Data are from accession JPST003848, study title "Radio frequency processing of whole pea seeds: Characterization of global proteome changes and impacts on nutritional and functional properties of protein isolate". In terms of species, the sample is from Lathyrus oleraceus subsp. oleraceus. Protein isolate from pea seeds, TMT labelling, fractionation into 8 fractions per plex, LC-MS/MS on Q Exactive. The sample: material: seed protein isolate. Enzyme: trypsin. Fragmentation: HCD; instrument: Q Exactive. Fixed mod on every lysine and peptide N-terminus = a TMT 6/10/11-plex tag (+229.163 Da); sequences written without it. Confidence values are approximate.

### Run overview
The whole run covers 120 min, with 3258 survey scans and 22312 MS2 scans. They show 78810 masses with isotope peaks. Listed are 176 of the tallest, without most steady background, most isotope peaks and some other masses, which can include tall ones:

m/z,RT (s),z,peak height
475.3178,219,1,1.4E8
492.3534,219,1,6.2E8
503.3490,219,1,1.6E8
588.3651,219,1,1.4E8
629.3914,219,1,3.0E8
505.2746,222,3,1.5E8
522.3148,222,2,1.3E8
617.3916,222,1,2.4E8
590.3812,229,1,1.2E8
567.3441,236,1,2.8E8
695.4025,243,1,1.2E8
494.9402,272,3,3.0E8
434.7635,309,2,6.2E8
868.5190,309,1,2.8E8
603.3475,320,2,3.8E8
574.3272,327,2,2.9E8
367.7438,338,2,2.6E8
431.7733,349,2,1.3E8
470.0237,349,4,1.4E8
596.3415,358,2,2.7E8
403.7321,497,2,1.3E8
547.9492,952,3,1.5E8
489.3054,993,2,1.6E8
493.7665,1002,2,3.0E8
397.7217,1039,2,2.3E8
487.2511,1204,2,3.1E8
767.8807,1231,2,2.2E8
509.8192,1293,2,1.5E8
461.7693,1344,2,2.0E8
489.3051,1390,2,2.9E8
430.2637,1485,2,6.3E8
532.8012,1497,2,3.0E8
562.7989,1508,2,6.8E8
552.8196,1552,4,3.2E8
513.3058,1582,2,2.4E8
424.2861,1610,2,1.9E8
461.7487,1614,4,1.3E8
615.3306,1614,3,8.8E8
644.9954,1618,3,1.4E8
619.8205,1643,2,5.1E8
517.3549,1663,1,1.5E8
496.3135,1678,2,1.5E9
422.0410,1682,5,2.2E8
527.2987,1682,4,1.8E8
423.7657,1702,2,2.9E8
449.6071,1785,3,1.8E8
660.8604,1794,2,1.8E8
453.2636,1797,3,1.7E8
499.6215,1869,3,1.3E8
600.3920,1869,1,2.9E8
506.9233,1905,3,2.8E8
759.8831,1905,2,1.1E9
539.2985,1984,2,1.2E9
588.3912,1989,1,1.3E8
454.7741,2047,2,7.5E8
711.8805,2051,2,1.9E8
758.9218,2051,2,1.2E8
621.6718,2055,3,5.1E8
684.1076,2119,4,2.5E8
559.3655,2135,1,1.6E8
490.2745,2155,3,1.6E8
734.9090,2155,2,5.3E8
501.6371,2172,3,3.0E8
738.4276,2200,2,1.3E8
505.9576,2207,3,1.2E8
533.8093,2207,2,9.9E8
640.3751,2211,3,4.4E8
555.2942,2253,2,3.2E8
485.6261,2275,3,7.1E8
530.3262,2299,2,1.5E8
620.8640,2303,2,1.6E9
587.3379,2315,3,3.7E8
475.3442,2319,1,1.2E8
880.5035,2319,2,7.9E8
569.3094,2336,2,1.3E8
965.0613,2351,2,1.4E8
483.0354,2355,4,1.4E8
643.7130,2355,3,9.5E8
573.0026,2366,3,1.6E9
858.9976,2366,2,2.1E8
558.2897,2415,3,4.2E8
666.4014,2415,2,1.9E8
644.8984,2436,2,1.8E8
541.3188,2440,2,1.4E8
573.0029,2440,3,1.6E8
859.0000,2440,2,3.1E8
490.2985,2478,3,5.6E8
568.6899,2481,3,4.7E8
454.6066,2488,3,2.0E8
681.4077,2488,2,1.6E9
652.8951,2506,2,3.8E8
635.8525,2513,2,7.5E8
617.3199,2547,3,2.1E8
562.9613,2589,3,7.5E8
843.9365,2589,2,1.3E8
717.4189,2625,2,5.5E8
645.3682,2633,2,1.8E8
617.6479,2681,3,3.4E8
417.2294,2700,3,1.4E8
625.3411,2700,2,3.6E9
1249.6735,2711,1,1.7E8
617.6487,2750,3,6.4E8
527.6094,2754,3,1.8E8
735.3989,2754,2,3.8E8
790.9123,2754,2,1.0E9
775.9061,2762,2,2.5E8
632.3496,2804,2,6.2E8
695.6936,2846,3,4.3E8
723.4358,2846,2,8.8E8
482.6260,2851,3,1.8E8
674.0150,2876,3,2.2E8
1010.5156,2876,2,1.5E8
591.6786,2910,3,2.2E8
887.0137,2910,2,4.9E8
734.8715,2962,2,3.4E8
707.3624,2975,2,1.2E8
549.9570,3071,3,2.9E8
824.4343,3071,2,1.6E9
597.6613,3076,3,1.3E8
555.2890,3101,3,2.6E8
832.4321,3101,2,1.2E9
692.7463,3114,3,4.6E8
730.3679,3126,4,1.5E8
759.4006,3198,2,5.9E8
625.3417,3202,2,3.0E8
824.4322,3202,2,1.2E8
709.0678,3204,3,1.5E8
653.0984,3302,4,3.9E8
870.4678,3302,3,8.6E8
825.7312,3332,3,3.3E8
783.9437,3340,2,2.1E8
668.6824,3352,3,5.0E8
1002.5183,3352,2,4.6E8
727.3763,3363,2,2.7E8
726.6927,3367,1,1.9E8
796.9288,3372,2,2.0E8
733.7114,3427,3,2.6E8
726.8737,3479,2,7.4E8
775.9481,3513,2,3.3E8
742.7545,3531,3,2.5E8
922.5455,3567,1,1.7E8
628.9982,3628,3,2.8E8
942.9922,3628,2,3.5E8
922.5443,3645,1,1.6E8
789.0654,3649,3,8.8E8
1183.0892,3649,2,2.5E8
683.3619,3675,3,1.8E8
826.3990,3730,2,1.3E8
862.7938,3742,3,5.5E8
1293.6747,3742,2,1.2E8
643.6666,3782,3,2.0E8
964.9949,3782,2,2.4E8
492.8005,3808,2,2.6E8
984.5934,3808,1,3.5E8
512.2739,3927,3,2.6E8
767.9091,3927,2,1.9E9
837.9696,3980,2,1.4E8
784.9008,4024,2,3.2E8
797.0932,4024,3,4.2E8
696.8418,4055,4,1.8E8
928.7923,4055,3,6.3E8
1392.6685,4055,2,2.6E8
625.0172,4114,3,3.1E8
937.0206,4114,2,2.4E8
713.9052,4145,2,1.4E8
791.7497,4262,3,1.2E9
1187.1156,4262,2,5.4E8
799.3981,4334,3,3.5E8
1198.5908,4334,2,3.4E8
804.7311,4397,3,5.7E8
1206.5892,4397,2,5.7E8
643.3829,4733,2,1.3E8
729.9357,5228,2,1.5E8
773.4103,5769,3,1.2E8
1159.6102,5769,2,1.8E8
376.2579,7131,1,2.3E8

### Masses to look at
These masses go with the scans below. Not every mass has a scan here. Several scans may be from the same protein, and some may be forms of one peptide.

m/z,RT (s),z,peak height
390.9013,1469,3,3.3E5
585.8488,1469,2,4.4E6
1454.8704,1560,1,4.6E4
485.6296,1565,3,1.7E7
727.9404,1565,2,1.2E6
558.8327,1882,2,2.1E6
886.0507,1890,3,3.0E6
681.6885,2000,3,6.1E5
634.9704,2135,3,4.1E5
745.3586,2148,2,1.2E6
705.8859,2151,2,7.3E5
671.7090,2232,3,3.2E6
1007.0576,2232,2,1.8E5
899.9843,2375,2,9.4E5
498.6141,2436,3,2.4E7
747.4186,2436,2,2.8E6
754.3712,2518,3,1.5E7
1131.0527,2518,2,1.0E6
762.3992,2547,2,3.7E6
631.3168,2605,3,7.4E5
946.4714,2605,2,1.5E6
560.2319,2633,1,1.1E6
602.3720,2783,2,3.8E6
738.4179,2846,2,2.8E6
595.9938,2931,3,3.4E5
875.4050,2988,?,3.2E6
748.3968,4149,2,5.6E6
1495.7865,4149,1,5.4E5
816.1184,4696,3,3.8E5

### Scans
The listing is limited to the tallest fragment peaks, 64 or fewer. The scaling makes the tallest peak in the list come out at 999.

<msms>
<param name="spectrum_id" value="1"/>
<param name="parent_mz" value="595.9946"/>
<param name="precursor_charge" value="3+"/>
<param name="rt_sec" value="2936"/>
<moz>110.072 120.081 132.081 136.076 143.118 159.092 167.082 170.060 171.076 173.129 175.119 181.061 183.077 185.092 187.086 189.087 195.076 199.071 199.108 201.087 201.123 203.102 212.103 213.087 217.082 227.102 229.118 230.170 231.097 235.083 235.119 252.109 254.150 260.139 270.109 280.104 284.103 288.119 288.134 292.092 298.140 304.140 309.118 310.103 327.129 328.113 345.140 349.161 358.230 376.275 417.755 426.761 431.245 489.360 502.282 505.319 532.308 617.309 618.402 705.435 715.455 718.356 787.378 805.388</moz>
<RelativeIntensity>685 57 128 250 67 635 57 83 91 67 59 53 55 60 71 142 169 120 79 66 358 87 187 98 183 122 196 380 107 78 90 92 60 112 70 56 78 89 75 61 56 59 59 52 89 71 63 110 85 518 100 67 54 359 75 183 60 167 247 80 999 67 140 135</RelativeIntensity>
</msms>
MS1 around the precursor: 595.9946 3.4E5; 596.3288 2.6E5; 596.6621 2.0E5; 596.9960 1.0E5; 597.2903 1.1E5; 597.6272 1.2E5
Labelled peaks:
376.275,y1 +K
505.319,y2 +E
618.402,y3 +I
705.435,y4 +S
431.245,b2 +NS
502.282,b3 +A
617.309,b4 +D
718.356,b5 +T
805.388,b6 +S
787.378,b6-H2O
270.109,ADT-H2O internal
288.119,ADT internal
136.076,imm. Y
230.170,tag ion
Sequence: NSADTSIYSIEK - very strong, 99%

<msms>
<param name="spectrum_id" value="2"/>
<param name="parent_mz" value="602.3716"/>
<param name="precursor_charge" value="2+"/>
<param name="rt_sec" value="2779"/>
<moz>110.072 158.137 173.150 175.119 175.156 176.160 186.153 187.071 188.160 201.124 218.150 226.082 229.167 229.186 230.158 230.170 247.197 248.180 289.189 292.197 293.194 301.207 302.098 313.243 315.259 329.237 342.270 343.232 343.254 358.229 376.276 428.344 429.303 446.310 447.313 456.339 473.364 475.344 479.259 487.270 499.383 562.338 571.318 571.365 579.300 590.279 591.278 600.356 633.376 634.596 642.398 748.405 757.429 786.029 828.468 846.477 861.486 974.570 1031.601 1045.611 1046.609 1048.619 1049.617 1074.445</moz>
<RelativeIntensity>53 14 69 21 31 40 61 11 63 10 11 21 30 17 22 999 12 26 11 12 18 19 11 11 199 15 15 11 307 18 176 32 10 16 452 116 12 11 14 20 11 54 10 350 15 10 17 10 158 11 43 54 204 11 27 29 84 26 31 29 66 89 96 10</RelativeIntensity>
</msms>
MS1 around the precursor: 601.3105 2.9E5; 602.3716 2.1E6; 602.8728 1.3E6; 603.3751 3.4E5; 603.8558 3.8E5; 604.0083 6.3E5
Labelled peaks:
376.276,y1 +K
447.313,y2 +A
562.338,y3 +D
633.376,y4 +A
748.405,y5 +D
861.486,y6 +L
343.254,b1 +L
456.339,b2 +L
571.365,b3 +D
642.398,b4 +A
757.429,b5 +D
828.468,b6 +A
429.303,y2-H2O
315.259,a1
428.344,a2
187.071,DA internal
302.098,DAD internal
230.170,tag ion
Sequence: LLDADAK - very strong, 99%

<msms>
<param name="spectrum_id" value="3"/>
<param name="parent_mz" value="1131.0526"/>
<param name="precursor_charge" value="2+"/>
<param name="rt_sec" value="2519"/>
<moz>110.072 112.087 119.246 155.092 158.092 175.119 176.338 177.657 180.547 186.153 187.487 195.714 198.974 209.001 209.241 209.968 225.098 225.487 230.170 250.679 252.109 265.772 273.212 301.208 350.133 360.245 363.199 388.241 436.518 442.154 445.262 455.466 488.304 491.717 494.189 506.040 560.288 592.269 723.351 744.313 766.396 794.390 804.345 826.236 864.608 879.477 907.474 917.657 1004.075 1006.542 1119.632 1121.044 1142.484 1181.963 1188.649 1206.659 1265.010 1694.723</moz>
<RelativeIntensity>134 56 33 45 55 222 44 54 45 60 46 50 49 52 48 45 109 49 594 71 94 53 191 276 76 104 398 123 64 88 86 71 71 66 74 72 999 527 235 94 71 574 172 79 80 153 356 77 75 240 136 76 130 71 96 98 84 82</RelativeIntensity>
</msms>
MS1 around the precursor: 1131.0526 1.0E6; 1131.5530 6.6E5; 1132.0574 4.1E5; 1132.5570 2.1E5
Labelled peaks:
175.119,y1 +R
363.199,y3 +TS
592.269,y5 +ND
804.345,y7 +PD
1142.484,y10 +SHN
301.208,b1 +A
388.241,b2 +S
445.262,b3 +G
560.288,b4 +D
723.351,b5 +Y
794.390,b6 +A
907.474,b7 +I
1006.542,b8 +V
1119.632,b9 +I
1206.659,b10 +S
158.092,y1-NH3
1188.649,b10-H2O
273.212,a1
360.245,a2
766.396,a6
879.477,a7
225.098,SH internal
252.109,HN internal
350.133,DYA internal
442.154,PDND internal
110.072,imm. H
112.087,imm. R-NH3
230.170,tag ion
Sequence: ASGDYAIVISHNPDNDTSR - very strong, 99%

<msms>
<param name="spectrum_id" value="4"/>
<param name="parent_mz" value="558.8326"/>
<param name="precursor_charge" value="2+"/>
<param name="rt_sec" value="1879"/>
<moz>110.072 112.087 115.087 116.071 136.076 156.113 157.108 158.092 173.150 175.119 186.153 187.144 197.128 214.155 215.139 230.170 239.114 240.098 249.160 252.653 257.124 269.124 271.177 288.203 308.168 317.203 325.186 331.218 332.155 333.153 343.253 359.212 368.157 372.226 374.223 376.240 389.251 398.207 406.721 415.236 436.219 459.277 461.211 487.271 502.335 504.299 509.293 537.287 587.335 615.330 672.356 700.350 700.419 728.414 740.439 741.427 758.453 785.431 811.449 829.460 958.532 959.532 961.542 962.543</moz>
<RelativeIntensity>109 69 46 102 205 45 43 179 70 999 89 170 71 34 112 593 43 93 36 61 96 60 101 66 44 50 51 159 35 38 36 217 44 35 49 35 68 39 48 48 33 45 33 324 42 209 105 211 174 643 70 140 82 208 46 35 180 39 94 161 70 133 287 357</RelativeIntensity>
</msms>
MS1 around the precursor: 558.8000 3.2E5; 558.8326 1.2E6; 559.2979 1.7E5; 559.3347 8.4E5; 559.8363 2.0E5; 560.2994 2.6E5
Labelled peaks:
175.119,y1 +R
288.203,y2 +I
389.251,y3 +T
502.335,y4 +I
758.453,y6 +QQ
359.212,b1 +E
487.271,b2 +Q
615.330,b3 +Q
728.414,b4 +I
829.460,b5 +T
157.108,y1-H2O
158.092,y1-NH3
271.177,y2-NH3
372.226,y3-NH3
740.439,y6-H2O
741.427,y6-NH3
811.449,b5-H2O
331.218,a1
459.277,a2
587.335,a3
700.419,a4
187.144,IT-CO internal
197.128,IT-H2O internal
215.139,IT internal
257.124,QQ internal
112.087,imm. R-NH3
230.170,tag ion
Sequence: EQQITIR - very strong, 99%

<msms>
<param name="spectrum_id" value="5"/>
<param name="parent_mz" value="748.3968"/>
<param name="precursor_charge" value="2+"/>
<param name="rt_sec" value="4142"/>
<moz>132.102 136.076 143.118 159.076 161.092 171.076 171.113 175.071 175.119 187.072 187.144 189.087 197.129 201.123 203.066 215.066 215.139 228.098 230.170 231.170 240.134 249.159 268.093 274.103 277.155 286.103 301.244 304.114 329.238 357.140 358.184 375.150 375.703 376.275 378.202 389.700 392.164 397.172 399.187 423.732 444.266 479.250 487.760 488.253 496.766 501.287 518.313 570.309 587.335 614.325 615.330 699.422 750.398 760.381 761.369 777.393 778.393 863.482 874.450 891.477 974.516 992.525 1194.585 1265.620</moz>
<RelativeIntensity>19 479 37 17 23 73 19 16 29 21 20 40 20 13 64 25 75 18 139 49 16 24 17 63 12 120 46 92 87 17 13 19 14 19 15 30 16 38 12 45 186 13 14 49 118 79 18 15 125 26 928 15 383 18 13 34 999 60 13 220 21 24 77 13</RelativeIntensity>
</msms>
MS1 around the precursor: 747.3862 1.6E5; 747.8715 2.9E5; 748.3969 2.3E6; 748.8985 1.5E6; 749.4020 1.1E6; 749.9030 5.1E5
Labelled peaks:
132.102,y1 +I
231.170,y2 +V
329.238,b1 +V
444.266,b2 +D
501.287,b3 +G
615.330,b4 +N
778.393,b5 +Y
891.477,b6 +I
992.525,b7 +T
1194.585,b9 +SD
1265.620,b10 +A
760.381,b5-H2O
761.369,b5-NH3
874.450,b6-NH3
974.516,b7-H2O
301.244,a1
587.335,a4
750.398,a5
863.482,a6
143.118,AV-CO internal
159.076,DA-CO internal
161.092,TS-CO internal
171.076,TS-H2O internal
171.113,AV internal
175.071,SD-CO internal
187.072,DA internal
187.144,IT-CO internal
189.087,TS internal
197.129,IT-H2O internal
203.066,SD internal
215.139,IT internal
249.159,YI-CO internal
274.103,SDA internal
277.155,YI internal
286.103,TSD-H2O internal
304.114,TSD internal
375.150,TSDA internal
378.202,YIT internal
136.076,imm. Y
230.170,tag ion
Sequence: VDGNYITSDAVI - very strong, 99%

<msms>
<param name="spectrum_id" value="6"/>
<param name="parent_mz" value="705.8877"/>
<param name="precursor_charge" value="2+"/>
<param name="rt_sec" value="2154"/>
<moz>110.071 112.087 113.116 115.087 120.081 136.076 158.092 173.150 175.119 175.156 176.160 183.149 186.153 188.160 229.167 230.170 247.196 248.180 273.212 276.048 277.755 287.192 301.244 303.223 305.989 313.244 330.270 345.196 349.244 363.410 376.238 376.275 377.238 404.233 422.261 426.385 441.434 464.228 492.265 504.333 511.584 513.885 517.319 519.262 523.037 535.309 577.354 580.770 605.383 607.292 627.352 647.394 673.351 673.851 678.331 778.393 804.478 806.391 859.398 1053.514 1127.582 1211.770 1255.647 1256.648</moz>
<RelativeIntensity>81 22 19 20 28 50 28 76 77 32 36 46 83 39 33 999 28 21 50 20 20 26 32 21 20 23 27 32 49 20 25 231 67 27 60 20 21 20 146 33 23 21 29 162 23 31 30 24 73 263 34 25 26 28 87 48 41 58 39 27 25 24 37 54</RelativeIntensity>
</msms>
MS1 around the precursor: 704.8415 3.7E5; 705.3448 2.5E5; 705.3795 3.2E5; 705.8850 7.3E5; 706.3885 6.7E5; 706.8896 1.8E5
Labelled peaks:
376.275,y1 +K
504.333,y2 +Q
605.383,y3 +T
804.478,y5 +AQ
377.238,b1 +F
492.265,b2 +D
607.292,b3 +D
678.331,b4 +A
806.391,b5 +Q
349.244,a1
778.393,a5
120.081,imm. F
230.170,tag ion
Sequence: FDDAQTQK - very strong, 99%

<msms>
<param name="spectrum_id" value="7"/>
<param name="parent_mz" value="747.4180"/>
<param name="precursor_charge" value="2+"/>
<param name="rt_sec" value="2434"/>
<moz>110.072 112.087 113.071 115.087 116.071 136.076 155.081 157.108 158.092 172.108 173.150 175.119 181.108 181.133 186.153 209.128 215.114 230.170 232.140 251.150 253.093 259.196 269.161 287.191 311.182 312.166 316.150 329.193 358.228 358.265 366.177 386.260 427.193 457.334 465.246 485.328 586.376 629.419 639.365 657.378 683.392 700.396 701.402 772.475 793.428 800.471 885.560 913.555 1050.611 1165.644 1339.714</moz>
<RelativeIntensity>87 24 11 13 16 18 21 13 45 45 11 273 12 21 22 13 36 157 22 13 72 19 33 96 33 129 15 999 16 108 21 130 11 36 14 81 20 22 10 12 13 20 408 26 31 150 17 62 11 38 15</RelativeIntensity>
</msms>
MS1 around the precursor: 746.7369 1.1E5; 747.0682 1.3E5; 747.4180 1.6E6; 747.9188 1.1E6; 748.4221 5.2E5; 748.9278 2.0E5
Labelled peaks:
175.119,y1 +R
232.140,y2 +G
329.193,y3 +P
793.428,y7
287.191,b1 +G
386.260,b2 +V
485.328,b3 +V
586.376,b4 +T
701.402,b5 +D
800.471,b6 +V
913.555,b7 +I
1050.611,b8 +H
1165.644,b9 +D
157.108,y1-H2O
158.092,y1-NH3
215.114,y2-NH3
311.182,y3-H2O
312.166,y3-NH3
427.193,y4-NH3
683.392,b5-H2O
259.196,a1
358.265,a2
457.334,a3
772.475,a6
885.560,a7
155.081,PG internal
251.150,IH internal
253.093,HD internal
316.150,VTD internal
366.177,IHD internal
465.246,DVIH internal
110.072,imm. H
112.087,imm. R-NH3
230.170,tag ion
Sequence: GVVTDVIHDPGR - very strong, 99%

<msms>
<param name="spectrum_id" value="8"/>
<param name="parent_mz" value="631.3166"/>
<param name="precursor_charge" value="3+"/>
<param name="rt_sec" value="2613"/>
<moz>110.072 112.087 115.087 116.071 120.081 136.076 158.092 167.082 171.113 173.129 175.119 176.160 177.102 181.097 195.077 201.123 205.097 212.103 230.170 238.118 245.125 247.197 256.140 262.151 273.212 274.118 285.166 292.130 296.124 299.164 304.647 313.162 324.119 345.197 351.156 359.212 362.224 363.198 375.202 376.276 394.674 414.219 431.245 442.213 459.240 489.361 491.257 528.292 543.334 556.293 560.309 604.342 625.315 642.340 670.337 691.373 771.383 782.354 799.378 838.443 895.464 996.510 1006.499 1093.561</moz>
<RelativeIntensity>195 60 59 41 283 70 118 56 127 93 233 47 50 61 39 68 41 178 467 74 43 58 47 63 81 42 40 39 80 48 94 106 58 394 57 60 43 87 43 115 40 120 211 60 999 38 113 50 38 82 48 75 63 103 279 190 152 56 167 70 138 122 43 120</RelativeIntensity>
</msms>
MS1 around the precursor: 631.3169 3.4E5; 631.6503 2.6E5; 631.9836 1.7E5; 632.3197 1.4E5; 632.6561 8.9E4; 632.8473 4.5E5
Labelled peaks:
175.119,y1 +R
262.151,y2 +S
363.198,y3 +T
491.257,y4 +Q
604.342,y5 +I
691.373,y6 +S
838.443,y7 +F
895.464,y8 +G
996.510,y9 +T
1093.561,y10 +P
345.197,b1 +D
459.240,b2 +N
556.293,b3 +P
670.337,b4 +N
799.378,b5 +E
158.092,y1-NH3
245.125,y2-NH3
442.213,b2-NH3
782.354,b5-NH3
431.245,a2
642.340,a4
771.383,a5
625.315,precursor-H2O^3
173.129,SI-CO internal
177.102,GF-CO internal
201.123,SI internal
205.097,GF internal
212.103,NP internal
274.118,GFS-H2O internal
292.130,GFS internal
112.087,imm. R-NH3
120.081,imm. F
230.170,tag ion
Sequence: DNPNEPTGFSIQTSR - very strong, 99%

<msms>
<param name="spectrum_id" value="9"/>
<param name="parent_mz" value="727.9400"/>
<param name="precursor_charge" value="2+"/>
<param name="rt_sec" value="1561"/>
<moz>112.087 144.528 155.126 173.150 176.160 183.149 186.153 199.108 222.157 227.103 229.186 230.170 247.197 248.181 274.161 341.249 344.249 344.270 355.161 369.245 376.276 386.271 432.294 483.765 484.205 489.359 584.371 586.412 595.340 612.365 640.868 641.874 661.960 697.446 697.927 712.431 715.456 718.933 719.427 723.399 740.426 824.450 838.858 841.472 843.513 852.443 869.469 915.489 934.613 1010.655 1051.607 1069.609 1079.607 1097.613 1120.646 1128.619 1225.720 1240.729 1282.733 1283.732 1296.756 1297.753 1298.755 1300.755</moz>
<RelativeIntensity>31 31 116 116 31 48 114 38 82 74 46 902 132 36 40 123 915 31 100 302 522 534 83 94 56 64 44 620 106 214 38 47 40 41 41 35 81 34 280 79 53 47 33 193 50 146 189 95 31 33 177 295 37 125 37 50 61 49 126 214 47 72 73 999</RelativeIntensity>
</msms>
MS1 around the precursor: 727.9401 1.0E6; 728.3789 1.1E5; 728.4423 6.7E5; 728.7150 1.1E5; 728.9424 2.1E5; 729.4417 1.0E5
Labelled peaks:
376.276,y1 +K
489.359,y2 +I
586.412,y3 +P
715.456,y4 +E
843.513,y5 +Q
1069.609,y7 +PE
386.271,b1 +R
612.365,b3 +PE
740.426,b4 +Q
869.469,b5 +E
483.765,b6^2 +P
1079.607,b7 +I
697.446,y4-H2O
1051.607,y7-H2O
595.340,b3-NH3
723.399,b4-NH3
852.443,b5-NH3
584.371,a3
712.431,a4
841.472,a5
718.933,precursor-H2O^2
719.427,precursor-NH3^2
355.161,PEQ internal
484.205,PEQE internal
112.087,imm. R-NH3
230.170,tag ion
Sequence: RPEQEPIK - very strong, 99%

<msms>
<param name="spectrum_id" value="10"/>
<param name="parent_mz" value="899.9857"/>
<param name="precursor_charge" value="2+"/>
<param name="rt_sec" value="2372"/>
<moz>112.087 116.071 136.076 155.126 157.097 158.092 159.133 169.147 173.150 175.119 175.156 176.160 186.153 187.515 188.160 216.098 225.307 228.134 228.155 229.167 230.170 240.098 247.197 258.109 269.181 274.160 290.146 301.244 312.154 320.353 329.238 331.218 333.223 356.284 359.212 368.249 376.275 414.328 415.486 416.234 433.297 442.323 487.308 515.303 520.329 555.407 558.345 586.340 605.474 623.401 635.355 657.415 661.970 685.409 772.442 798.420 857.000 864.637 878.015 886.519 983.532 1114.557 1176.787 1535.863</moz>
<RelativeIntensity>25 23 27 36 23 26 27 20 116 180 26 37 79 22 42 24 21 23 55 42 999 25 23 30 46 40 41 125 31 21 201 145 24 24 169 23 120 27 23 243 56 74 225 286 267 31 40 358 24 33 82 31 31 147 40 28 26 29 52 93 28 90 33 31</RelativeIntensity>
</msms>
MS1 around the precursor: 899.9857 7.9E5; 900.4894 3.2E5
Labelled peaks:
376.275,y1 +K
433.297,y2 +G
520.329,y3 +S
635.355,y4 +D
798.420,y5 +Y
1114.557,y8 +SQT
359.212,b1 +E
416.234,b2 +G
515.303,b3 +V
586.340,b4 +A
685.409,b5 +V
772.442,b6 +S
983.532,b8-H2O
331.218,a1
487.308,a3
558.345,a4
657.415,a5
157.097,GV internal
216.098,SQ internal
228.134,GVA internal
136.076,imm. Y
230.170,tag ion
Sequence: EGVAVSQTYDSGK - very strong, 99%

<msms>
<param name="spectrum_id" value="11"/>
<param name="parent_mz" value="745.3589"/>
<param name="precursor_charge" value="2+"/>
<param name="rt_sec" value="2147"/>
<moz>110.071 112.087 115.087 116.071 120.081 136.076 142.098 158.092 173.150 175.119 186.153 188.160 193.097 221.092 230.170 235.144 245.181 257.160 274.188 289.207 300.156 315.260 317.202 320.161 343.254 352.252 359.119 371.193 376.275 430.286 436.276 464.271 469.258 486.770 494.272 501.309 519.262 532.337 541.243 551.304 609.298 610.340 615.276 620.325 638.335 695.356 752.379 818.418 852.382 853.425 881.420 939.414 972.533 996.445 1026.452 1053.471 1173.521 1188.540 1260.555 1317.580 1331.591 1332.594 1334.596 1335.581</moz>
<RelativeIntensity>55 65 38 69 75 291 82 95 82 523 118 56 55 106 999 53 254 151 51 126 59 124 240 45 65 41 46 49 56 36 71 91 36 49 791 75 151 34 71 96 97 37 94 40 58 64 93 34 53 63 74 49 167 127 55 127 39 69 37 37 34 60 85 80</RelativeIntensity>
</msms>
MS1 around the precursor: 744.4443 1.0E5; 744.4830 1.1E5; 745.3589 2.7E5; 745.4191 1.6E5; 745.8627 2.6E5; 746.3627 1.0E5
Labelled peaks:
175.119,y1 +R
274.188,y2 +V
494.272,y4 +GY
609.298,y5 +D
852.382,y8 +GGE
939.414,y9 +S
1026.452,y10 +S
1173.521,y11 +F
317.202,b1 +S
464.271,b2 +F
551.304,b3 +S
638.335,b4 +S
695.356,b5 +G
752.379,b6 +G
881.420,b7 +E
996.445,b8 +D
1053.471,b9 +G
158.092,y1-NH3
257.160,y2-NH3
620.325,b4-H2O
289.207,a1
436.276,a2
610.340,a4
853.425,a7
193.097,GY-CO internal
221.092,GY internal
320.161,GYV internal
359.119,GGED internal
112.087,imm. R-NH3
120.081,imm. F
136.076,imm. Y
230.170,tag ion
Sequence: SFSSGGEDGYVR - very strong, 99%

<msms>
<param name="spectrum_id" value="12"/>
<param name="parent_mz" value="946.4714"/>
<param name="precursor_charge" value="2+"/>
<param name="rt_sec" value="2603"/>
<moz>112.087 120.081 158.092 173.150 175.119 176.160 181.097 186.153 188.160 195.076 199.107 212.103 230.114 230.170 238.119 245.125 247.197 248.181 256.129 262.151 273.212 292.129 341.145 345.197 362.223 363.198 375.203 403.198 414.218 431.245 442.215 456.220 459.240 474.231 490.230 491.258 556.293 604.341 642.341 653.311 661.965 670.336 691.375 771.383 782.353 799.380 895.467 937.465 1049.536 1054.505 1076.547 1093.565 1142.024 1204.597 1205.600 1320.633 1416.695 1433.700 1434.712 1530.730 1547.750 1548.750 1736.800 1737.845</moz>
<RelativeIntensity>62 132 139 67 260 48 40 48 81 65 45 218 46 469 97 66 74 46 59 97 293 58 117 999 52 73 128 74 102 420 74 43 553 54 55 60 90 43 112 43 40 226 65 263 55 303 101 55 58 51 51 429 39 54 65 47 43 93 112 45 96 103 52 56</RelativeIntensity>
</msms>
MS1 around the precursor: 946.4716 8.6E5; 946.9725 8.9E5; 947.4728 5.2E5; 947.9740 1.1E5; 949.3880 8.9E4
The same neutral mass as scan 8, in a different charge state and at about the same time. Shared peaks include scan 8's y1, y2, y3, y4, y5, y6, y8 and y10.
Labelled peaks:
175.119,y1 +R
262.151,y2 +S
363.198,y3 +T
491.258,y4 +Q
604.341,y5 +I
691.375,y6 +S
895.467,y8 +GF
1093.565,y10 +PT
1433.700,y13 +PNE
1547.750,y14 +N
345.197,b1 +D
459.240,b2 +N
556.293,b3 +P
670.336,b4 +N
799.380,b5 +E
1054.505,b8 +PTG
158.092,y1-NH3
245.125,y2-NH3
474.231,y4-NH3
1076.547,y10-NH3
1204.597,y11-H2O
1530.730,y14-NH3
442.215,b2-NH3
653.311,b4-NH3
782.353,b5-NH3
431.245,a2
642.341,a4
771.383,a5
937.465,precursor-H2O^2
181.097,PT-H2O internal
199.107,PT internal
212.103,NP internal
230.114,QT internal
238.119,PTG-H2O internal
256.129,PTG internal
292.129,GFS internal
341.145,PNE internal
403.198,PTGF internal
490.230,PTGFS internal
112.087,imm. R-NH3
120.081,imm. F
230.170,tag ion
1205.600,y11-H2O isotope
1434.712,y13 isotope
1548.750,y14 isotope
Sequence: DNPNEPTGFSIQTSR - very strong, 99%

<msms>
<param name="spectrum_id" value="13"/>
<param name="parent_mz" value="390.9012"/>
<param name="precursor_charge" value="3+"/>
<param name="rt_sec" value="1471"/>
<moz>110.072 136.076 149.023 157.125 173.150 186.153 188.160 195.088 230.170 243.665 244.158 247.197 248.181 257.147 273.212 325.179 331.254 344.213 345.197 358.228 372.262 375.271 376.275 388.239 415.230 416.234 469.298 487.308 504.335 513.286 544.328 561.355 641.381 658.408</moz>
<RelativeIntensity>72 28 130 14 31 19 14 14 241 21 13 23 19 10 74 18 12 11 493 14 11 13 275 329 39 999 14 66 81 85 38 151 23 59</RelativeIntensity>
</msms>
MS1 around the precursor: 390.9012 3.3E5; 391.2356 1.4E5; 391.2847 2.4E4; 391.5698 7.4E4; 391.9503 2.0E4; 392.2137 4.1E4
Labelled peaks:
376.275,y1 +K
504.335,y2 +Q
561.355,y3 +G
658.408,y4 +P
345.197,b1 +D
416.234,b2 +A
513.286,b3 +P
487.308,y2-NH3
244.158,y2-NH3^2
544.328,y3-NH3
641.381,y4-NH3
388.239,a2
230.170,tag ion
Sequence: DAPPGQK - very strong, 99%

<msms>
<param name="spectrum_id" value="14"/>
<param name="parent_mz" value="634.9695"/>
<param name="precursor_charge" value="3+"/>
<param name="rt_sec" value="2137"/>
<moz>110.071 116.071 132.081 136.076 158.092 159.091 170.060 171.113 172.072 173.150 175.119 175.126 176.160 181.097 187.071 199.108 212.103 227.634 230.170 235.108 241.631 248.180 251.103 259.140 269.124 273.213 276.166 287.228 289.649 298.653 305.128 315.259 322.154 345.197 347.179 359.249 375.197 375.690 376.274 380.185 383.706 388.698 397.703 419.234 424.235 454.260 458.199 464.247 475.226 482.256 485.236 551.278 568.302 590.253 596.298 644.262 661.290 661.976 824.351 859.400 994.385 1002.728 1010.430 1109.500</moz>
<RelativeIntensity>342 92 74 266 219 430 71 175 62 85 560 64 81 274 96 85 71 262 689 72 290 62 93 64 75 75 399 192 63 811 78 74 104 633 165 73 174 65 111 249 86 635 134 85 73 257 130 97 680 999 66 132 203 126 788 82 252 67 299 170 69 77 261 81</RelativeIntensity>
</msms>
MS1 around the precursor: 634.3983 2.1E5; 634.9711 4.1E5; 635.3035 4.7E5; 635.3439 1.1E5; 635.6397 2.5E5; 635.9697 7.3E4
Labelled peaks:
175.119,y1 +R
181.097,y3^2 +GE
475.226,y4 +N
590.253,y5 +D
661.290,y6 +A
824.351,y7 +Y
1010.430,y8 +W
1109.500,y9 +V
345.197,b1 +D
482.256,b2 +H
241.631,b2^2
596.298,b3 +N
298.653,b3^2
347.179,b4^2 +P
397.703,b5^2 +T
158.092,y1-NH3
458.199,y4-NH3
644.262,y6-NH3
464.247,b2-H2O
289.649,b3-H2O^2
388.698,b5-H2O^2
454.260,a2
568.302,a3
171.113,PT-CO internal
172.072,NG internal
187.071,AD internal
199.108,PT internal
212.103,NP internal
235.108,YA internal
110.071,imm. H
136.076,imm. Y
159.091,imm. W
230.170,tag ion
Sequence: DHNPTVWYADNGER - very strong, 99%

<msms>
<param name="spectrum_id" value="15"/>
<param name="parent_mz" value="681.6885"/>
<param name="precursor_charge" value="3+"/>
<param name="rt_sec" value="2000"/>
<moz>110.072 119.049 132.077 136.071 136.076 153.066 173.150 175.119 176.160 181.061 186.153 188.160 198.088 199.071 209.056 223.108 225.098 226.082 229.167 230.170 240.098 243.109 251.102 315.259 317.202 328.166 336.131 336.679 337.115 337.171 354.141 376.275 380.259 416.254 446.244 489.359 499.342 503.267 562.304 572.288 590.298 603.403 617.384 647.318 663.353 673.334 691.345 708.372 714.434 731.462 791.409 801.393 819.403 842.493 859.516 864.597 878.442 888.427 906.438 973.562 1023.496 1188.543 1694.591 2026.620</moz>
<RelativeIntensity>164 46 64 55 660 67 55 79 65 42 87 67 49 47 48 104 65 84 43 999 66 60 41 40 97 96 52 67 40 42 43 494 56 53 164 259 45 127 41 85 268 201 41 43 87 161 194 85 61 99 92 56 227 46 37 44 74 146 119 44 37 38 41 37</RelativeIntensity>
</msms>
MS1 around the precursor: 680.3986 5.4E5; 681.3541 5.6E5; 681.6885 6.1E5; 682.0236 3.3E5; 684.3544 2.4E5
Labelled peaks:
376.275,y1 +K
489.359,y2 +L
603.403,y3 +N
731.462,y4 +Q
859.516,y5 +Q
973.562,y6 +N
317.202,b1 +S
446.244,b2 +E
503.267,b3 +G
590.298,b4 +S
691.345,b5 +T
819.403,b6 +Q
906.438,b7 +S
714.434,y4-NH3
842.493,y5-NH3
572.288,b4-H2O
673.334,b5-H2O
801.393,b6-H2O
888.427,b7-H2O
562.304,a4
663.353,a5
791.409,a6
878.442,a7
223.108,SY-CO internal
243.109,NQ internal
251.102,SY internal
136.076,imm. Y
230.170,tag ion
Sequence: SEGSTQSYNQQNLK picked at isotope +1 - strong, 95%

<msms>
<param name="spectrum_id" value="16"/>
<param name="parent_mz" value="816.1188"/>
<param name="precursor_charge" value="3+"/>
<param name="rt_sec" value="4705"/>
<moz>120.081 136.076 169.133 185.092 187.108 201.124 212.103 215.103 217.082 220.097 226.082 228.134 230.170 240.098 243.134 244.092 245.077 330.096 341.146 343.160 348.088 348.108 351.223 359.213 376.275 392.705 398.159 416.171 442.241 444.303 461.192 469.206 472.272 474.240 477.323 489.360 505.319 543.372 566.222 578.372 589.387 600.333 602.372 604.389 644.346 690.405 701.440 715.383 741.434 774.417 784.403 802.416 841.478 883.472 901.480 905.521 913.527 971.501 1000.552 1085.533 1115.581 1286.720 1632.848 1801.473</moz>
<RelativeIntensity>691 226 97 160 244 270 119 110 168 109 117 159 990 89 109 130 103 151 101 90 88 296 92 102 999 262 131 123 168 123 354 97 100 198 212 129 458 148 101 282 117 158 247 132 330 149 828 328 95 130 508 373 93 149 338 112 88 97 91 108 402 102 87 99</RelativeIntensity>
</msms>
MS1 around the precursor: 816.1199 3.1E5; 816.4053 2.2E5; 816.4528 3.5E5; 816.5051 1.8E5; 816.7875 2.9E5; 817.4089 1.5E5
Labelled peaks:
376.275,y1 +K
505.319,y2 +E
604.389,y3 +V
701.440,y4 +P
351.223,y4^2
359.213,b1 +E
474.240,b2 +D
644.346,b4 +GL
715.383,b5 +A
802.416,b6 +S
901.480,b7 +V
1000.552,b8 +V
1115.581,b9 +D
784.403,b6-H2O
883.472,b7-H2O
774.417,a6
230.170,tag ion
Sequence: EDGLASVVDVTTSELPVEK - very strong, 99%

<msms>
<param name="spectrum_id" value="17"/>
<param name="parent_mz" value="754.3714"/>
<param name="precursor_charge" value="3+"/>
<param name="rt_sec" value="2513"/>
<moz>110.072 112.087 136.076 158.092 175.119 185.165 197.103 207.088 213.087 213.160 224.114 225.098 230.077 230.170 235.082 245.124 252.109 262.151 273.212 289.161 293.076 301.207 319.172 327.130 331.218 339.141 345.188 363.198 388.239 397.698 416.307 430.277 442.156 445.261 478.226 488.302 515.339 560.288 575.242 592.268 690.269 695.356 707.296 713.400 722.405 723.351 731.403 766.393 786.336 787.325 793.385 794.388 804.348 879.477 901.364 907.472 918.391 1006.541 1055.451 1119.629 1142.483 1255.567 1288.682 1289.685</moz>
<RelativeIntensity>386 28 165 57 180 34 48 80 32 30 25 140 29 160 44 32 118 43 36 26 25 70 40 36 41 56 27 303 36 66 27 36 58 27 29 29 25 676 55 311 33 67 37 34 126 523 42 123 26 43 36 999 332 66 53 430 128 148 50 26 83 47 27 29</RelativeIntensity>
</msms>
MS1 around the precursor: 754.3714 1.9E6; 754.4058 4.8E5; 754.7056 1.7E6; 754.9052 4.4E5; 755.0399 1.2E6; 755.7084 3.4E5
The same neutral mass as scan 3, in a different charge state and at about the same time. Recurring here: scan 3's b7, b8, b9, y1, y3, y5, y7 and y10.
Labelled peaks:
175.119,y1 +R
262.151,y2 +S
363.198,y3 +T
478.226,y4 +D
592.268,y5 +N
707.296,y6 +D
804.348,y7 +P
918.391,y8 +N
1055.451,y9 +H
1142.483,y10 +S
1255.567,y11 +I
301.207,b1 +A
388.239,b2 +S
445.261,b3 +G
560.288,b4 +D
723.351,b5 +Y
794.388,b6 +A
907.472,b7 +I
1006.541,b8 +V
1119.629,b9 +I
158.092,y1-NH3
245.124,y2-NH3
345.188,y3-H2O
575.242,y5-NH3
690.269,y6-NH3
786.336,y7-H2O
787.325,y7-NH3
901.364,y8-NH3
273.212,a1
695.356,a5
766.393,a6
879.477,a7
185.165,IV-CO internal
197.103,SH-CO internal
207.088,SH-H2O internal
213.087,PD internal
213.160,IV internal
224.114,HN-CO internal
225.098,SH internal
230.077,DN internal
252.109,HN internal
327.130,NPD internal
339.141,SHN internal
442.156,PDND internal
110.072,imm. H
112.087,imm. R-NH3
136.076,imm. Y
230.170,tag ion
Sequence: ASGDYAIVISHNPDNDTSR - very strong, 99%

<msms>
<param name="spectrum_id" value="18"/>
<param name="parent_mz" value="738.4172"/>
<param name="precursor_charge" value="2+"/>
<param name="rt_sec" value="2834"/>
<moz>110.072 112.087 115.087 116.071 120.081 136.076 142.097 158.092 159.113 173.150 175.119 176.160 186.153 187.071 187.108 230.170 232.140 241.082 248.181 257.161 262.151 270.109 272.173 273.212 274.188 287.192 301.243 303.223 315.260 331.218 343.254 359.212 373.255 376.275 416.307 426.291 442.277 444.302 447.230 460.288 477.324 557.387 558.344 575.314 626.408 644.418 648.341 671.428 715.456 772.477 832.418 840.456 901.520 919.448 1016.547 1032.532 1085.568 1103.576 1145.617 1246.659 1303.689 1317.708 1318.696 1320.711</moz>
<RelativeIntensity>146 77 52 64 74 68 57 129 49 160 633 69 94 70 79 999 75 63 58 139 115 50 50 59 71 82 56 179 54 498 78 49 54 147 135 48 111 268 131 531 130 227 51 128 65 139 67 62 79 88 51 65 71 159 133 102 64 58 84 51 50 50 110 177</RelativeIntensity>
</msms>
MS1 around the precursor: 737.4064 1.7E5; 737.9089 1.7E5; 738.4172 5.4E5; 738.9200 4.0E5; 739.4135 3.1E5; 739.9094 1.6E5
Labelled peaks:
175.119,y1 +R
274.188,y2 +V
373.255,y3 +V
460.288,y4 +S
575.314,y5 +D
832.418,y8 +AGE
919.448,y9 +S
1032.532,y10 +I
1145.617,y11 +I
331.218,b1 +T
444.302,b2 +I
557.387,b3 +I
644.418,b4 +S
715.456,b5 +A
772.477,b6 +G
901.520,b7 +E
1016.547,b8 +D
1103.576,b9 +S
158.092,y1-NH3
257.161,y2-NH3
442.277,y4-H2O
426.291,b2-H2O
626.408,b4-H2O
1085.568,b9-H2O
303.223,a1
416.307,a2
159.113,SV-CO internal
187.071,GE internal
187.108,SV internal
112.087,imm. R-NH3
230.170,tag ion
Sequence: TIISAGEDSVVR - very strong, 99%

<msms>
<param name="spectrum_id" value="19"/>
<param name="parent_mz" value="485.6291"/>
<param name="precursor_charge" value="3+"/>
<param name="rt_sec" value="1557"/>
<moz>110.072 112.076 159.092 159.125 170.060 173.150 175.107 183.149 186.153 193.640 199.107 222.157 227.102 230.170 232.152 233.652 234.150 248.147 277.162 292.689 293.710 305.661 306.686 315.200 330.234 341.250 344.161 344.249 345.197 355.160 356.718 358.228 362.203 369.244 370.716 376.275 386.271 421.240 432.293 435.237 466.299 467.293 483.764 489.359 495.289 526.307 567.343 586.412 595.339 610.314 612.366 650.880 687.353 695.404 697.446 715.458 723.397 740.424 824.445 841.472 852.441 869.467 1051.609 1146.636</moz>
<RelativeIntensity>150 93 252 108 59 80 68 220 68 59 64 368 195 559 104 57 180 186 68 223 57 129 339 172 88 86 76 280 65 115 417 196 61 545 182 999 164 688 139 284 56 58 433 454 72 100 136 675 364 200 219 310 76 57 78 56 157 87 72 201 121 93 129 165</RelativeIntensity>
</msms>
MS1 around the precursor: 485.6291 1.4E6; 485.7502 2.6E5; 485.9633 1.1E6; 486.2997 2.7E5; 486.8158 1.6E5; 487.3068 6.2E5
Same neutral mass as scan 9, in a different charge state and at about the same time. Recurring here: that scan's b3, b4, b5, b6^2, y1, y2, y3 and y4.
Labelled peaks:
376.275,y1 +K
489.359,y2 +I
586.412,y3 +P
293.710,y3^2
715.458,y4 +E
358.228,y4^2
386.271,b1 +R
193.640,b1^2
612.366,b3 +PE
306.686,b3^2
740.424,b4 +Q
370.716,b4^2
869.467,b5 +E
435.237,b5^2
483.764,b6^2 +P
697.446,y4-H2O
526.307,y7-H2O^2
466.299,b2-NH3
233.652,b2-NH3^2
595.339,b3-NH3
723.397,b4-NH3
362.203,b4-NH3^2
852.441,b5-NH3
841.472,a5
199.107,PE-CO internal
227.102,PE internal
355.160,PEQ internal
230.170,tag ion
Sequence: RPEQEPIK - very strong, 99%

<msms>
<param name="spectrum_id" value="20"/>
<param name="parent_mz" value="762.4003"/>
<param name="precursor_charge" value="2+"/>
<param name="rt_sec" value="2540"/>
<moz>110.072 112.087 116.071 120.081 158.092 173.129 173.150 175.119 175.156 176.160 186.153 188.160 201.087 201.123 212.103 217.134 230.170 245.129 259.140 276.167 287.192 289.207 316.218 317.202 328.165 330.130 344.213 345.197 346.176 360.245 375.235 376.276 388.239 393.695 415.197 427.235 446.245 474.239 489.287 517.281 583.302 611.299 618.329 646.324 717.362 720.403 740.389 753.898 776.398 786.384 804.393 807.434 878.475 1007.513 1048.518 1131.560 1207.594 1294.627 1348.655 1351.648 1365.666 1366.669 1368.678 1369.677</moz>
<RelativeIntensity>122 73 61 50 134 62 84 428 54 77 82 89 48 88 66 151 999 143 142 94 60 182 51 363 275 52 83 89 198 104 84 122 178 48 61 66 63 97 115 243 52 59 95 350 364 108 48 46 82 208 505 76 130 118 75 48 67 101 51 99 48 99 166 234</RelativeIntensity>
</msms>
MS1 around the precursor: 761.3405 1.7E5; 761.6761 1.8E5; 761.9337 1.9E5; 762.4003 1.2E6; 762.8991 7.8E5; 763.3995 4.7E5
Labelled peaks:
175.119,y1 +R
276.167,y2 +T
375.235,y3 +V
720.403,y6 +PFT
807.434,y7 +S
878.475,y8 +A
1007.513,y9 +E
1207.594,y11 +AE
317.202,b1 +S
388.239,b2 +A
517.281,b3 +E
646.324,b4 +E
717.362,b5 +A
804.393,b6 +S
1048.518,b8 +PF
158.092,y1-NH3
259.140,y2-NH3
786.384,b6-H2O
1131.560,b9-H2O
289.207,a1
360.245,a2
489.287,a3
618.329,a4
776.398,a6
173.129,TV-CO internal
201.087,AE internal
201.123,TV internal
217.134,PF-CO internal
245.129,PF internal
328.165,PFT-H2O internal
330.130,AEE internal
346.176,PFT internal
112.087,imm. R-NH3
120.081,imm. F
230.170,tag ion
Sequence: SAEEASPFTVTR - very strong, 99%

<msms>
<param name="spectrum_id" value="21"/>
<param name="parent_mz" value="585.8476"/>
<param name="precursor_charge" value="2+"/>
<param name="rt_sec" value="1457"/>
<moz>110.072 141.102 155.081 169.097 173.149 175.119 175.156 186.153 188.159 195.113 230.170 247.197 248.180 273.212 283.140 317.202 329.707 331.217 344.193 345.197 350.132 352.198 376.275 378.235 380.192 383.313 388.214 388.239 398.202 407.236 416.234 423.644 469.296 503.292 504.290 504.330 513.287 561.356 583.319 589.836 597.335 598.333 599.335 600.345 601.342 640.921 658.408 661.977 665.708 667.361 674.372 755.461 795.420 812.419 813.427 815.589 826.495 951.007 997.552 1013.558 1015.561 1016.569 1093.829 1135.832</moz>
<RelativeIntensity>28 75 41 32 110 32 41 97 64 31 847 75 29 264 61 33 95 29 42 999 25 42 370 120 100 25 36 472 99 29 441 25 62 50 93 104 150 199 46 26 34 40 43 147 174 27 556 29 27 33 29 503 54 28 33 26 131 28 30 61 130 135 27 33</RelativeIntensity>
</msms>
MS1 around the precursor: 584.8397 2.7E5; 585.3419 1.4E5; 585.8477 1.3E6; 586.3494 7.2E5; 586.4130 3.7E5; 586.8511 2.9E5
The same neutral mass as scan 13, at another charge and at about the same time. Shared peaks include scan 13's b1, b2, b3, y1, y2, y3 and y4.
Labelled peaks:
376.275,y1 +K
504.330,y2 +Q
561.356,y3 +G
658.408,y4 +P
329.707,y4^2
755.461,y5 +P
378.235,y5^2
826.495,y6 +A
345.197,b1 +D
416.234,b2 +A
513.287,b3 +P
667.361,b5 +PG
795.420,b6 +Q
317.202,a1
388.239,a2
141.102,AP-CO internal
155.081,PG internal
169.097,AP internal
195.113,PP internal
283.140,PGQ internal
380.192,PPGQ internal
230.170,tag ion
Sequence: DAPPGQK - very strong, 99%

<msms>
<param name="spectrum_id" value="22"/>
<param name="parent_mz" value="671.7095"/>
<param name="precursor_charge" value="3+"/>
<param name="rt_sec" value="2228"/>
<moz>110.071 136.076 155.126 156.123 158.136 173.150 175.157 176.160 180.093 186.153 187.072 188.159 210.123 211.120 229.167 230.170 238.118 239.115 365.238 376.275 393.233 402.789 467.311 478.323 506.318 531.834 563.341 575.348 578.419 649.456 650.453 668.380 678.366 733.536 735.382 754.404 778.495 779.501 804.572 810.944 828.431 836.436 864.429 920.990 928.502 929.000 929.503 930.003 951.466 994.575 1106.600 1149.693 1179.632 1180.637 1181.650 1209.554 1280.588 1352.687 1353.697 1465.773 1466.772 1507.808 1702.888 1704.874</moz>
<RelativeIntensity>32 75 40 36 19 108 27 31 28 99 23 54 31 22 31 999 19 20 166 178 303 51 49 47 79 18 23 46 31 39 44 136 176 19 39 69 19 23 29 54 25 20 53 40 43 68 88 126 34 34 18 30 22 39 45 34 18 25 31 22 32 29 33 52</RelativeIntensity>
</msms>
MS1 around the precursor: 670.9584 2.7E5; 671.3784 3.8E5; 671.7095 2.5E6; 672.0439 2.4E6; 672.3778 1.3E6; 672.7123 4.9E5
Labelled peaks:
376.275,y1 +K
733.536,y2 +K
804.572,y3 +A
402.789,y3^2
467.311,y4^2 +E
531.834,y5^2 +E
1149.693,y6 +S
575.348,y6^2
668.380,y8^2 +GE
1507.808,y10 +GD
754.404,y10^2
810.944,y11^2 +I
393.233,b1 +Y
506.318,b2 +I
563.341,b3 +G
678.366,b4 +D
735.382,b5 +G
864.429,b6 +E
951.466,b7 +S
1209.554,b9 +EE
1280.588,b10 +A
365.238,a1
478.323,a2
836.436,a6
187.072,GE internal
136.076,imm. Y
230.170,tag ion
Sequence: YIGDGESEEAKK - very strong, 99%

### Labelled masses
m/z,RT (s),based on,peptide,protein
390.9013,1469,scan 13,DAPPGQK,60S ribosomal protein L8-3 (A0A9D4XWB9)
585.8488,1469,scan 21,DAPPGQK,60S ribosomal protein L8-3 (A0A9D4XWB9)
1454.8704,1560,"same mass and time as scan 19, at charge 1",RPEQEPIK,SMP domain-containing protein (A0A9D4WYV9)
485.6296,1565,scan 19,RPEQEPIK,SMP domain-containing protein (A0A9D4WYV9)
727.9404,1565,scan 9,RPEQEPIK,SMP domain-containing protein (A0A9D4WYV9)
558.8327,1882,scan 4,EQQITIR,HSP1
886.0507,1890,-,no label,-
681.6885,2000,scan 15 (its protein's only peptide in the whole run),SEGSTQSYNQQNLK picked at isotope +1,Serine protease eda2 (A0A9D4YHW9) (rests on one peptide)
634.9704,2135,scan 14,DHNPTVWYADNGER,Eukaryotic translation initiation factor 3 subunit I (A0A9D5GUM0)
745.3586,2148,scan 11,SFSSGGEDGYVR,Eukaryotic translation initiation factor 3 subunit I (A0A9D5GUM0)
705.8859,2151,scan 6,FDDAQTQK,HSP1
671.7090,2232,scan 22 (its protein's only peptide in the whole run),YIGDGESEEAKK,"Fructose-bisphosphate aldolase 2, chloroplastic (Q01517) (rests on one peptide)"
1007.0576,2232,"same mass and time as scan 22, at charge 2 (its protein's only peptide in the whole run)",YIGDGESEEAKK,"Fructose-bisphosphate aldolase 2, chloroplastic (Q01517) (rests on one peptide)"
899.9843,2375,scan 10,EGVAVSQTYDSGK,SMP domain-containing protein (A0A9D4WYV9)
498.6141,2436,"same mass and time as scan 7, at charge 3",GVVTDVIHDPGR,60S ribosomal protein L8-3 (A0A9D4XWB9)
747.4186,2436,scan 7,GVVTDVIHDPGR,60S ribosomal protein L8-3 (A0A9D4XWB9)
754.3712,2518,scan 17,ASGDYAIVISHNPDNDTSR,60S ribosomal protein L8-3 (A0A9D4XWB9)
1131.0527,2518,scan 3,ASGDYAIVISHNPDNDTSR,60S ribosomal protein L8-3 (A0A9D4XWB9)
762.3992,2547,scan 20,SAEEASPFTVTR,Pectinesterase (A0A9D4VWF3)
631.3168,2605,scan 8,DNPNEPTGFSIQTSR,Pectinesterase (A0A9D4VWF3)
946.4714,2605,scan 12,DNPNEPTGFSIQTSR,Pectinesterase (A0A9D4VWF3)
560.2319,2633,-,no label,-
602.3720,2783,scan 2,LLDADAK,Short-chain alcohol dehydrogenase (A0A9D5GWD5)
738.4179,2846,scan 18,TIISAGEDSVVR,Eukaryotic translation initiation factor 3 subunit I (A0A9D5GUM0)
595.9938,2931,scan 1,NSADTSIYSIEK,HSP1
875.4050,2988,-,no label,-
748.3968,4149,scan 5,VDGNYITSDAVI,Short-chain alcohol dehydrogenase (A0A9D5GWD5)
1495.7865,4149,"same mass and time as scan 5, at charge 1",VDGNYITSDAVI,Short-chain alcohol dehydrogenase (A0A9D5GWD5)
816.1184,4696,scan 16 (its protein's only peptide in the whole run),EDGLASVVDVTTSELPVEK,ER membrane protein complex subunit 1 (A0A9D4WM46) (rests on one peptide)

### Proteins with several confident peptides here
- Scans 1, 4 and 6: 3 peptides of Heat shock 70 kDa protein, mitochondrial (HSP1, P37900). These scans cover residues 127-134, 540-546 and 581-592 of its 675 residues.
- Scans 2 and 5: 2 peptides of Short-chain alcohol dehydrogenase (KIW84_012208, A0A9D5GWD5). These scans cover residues 207-213 and 257-268 of its 268 residues.
- Scans 3, 7, 13, 17 and 21: 3 peptides of 60S ribosomal protein L8-3 (KIW84_033644, A0A9D4XWB9). These scans cover residues 43-54, 129-147 and 228-234 of its 259 residues.
- Scans 8, 12 and 20: 2 peptides of Pectinesterase (KIW84_076417, A0A9D4VWF3). These scans cover residues 362-376 and 460-471 of its 490 residues.
- Scans 9, 10 and 19: 2 peptides of SMP domain-containing protein (KIW84_056654, A0A9D4WYV9). These scans cover residues 8-15 and 84-96 of its 125 residues.
- Scans 11, 14 and 18: 3 peptides of Eukaryotic translation initiation factor 3 subunit I (KIW84_011394, A0A9D5GUM0). These scans cover residues 31-44, 160-171 and 302-313 of its 326 residues.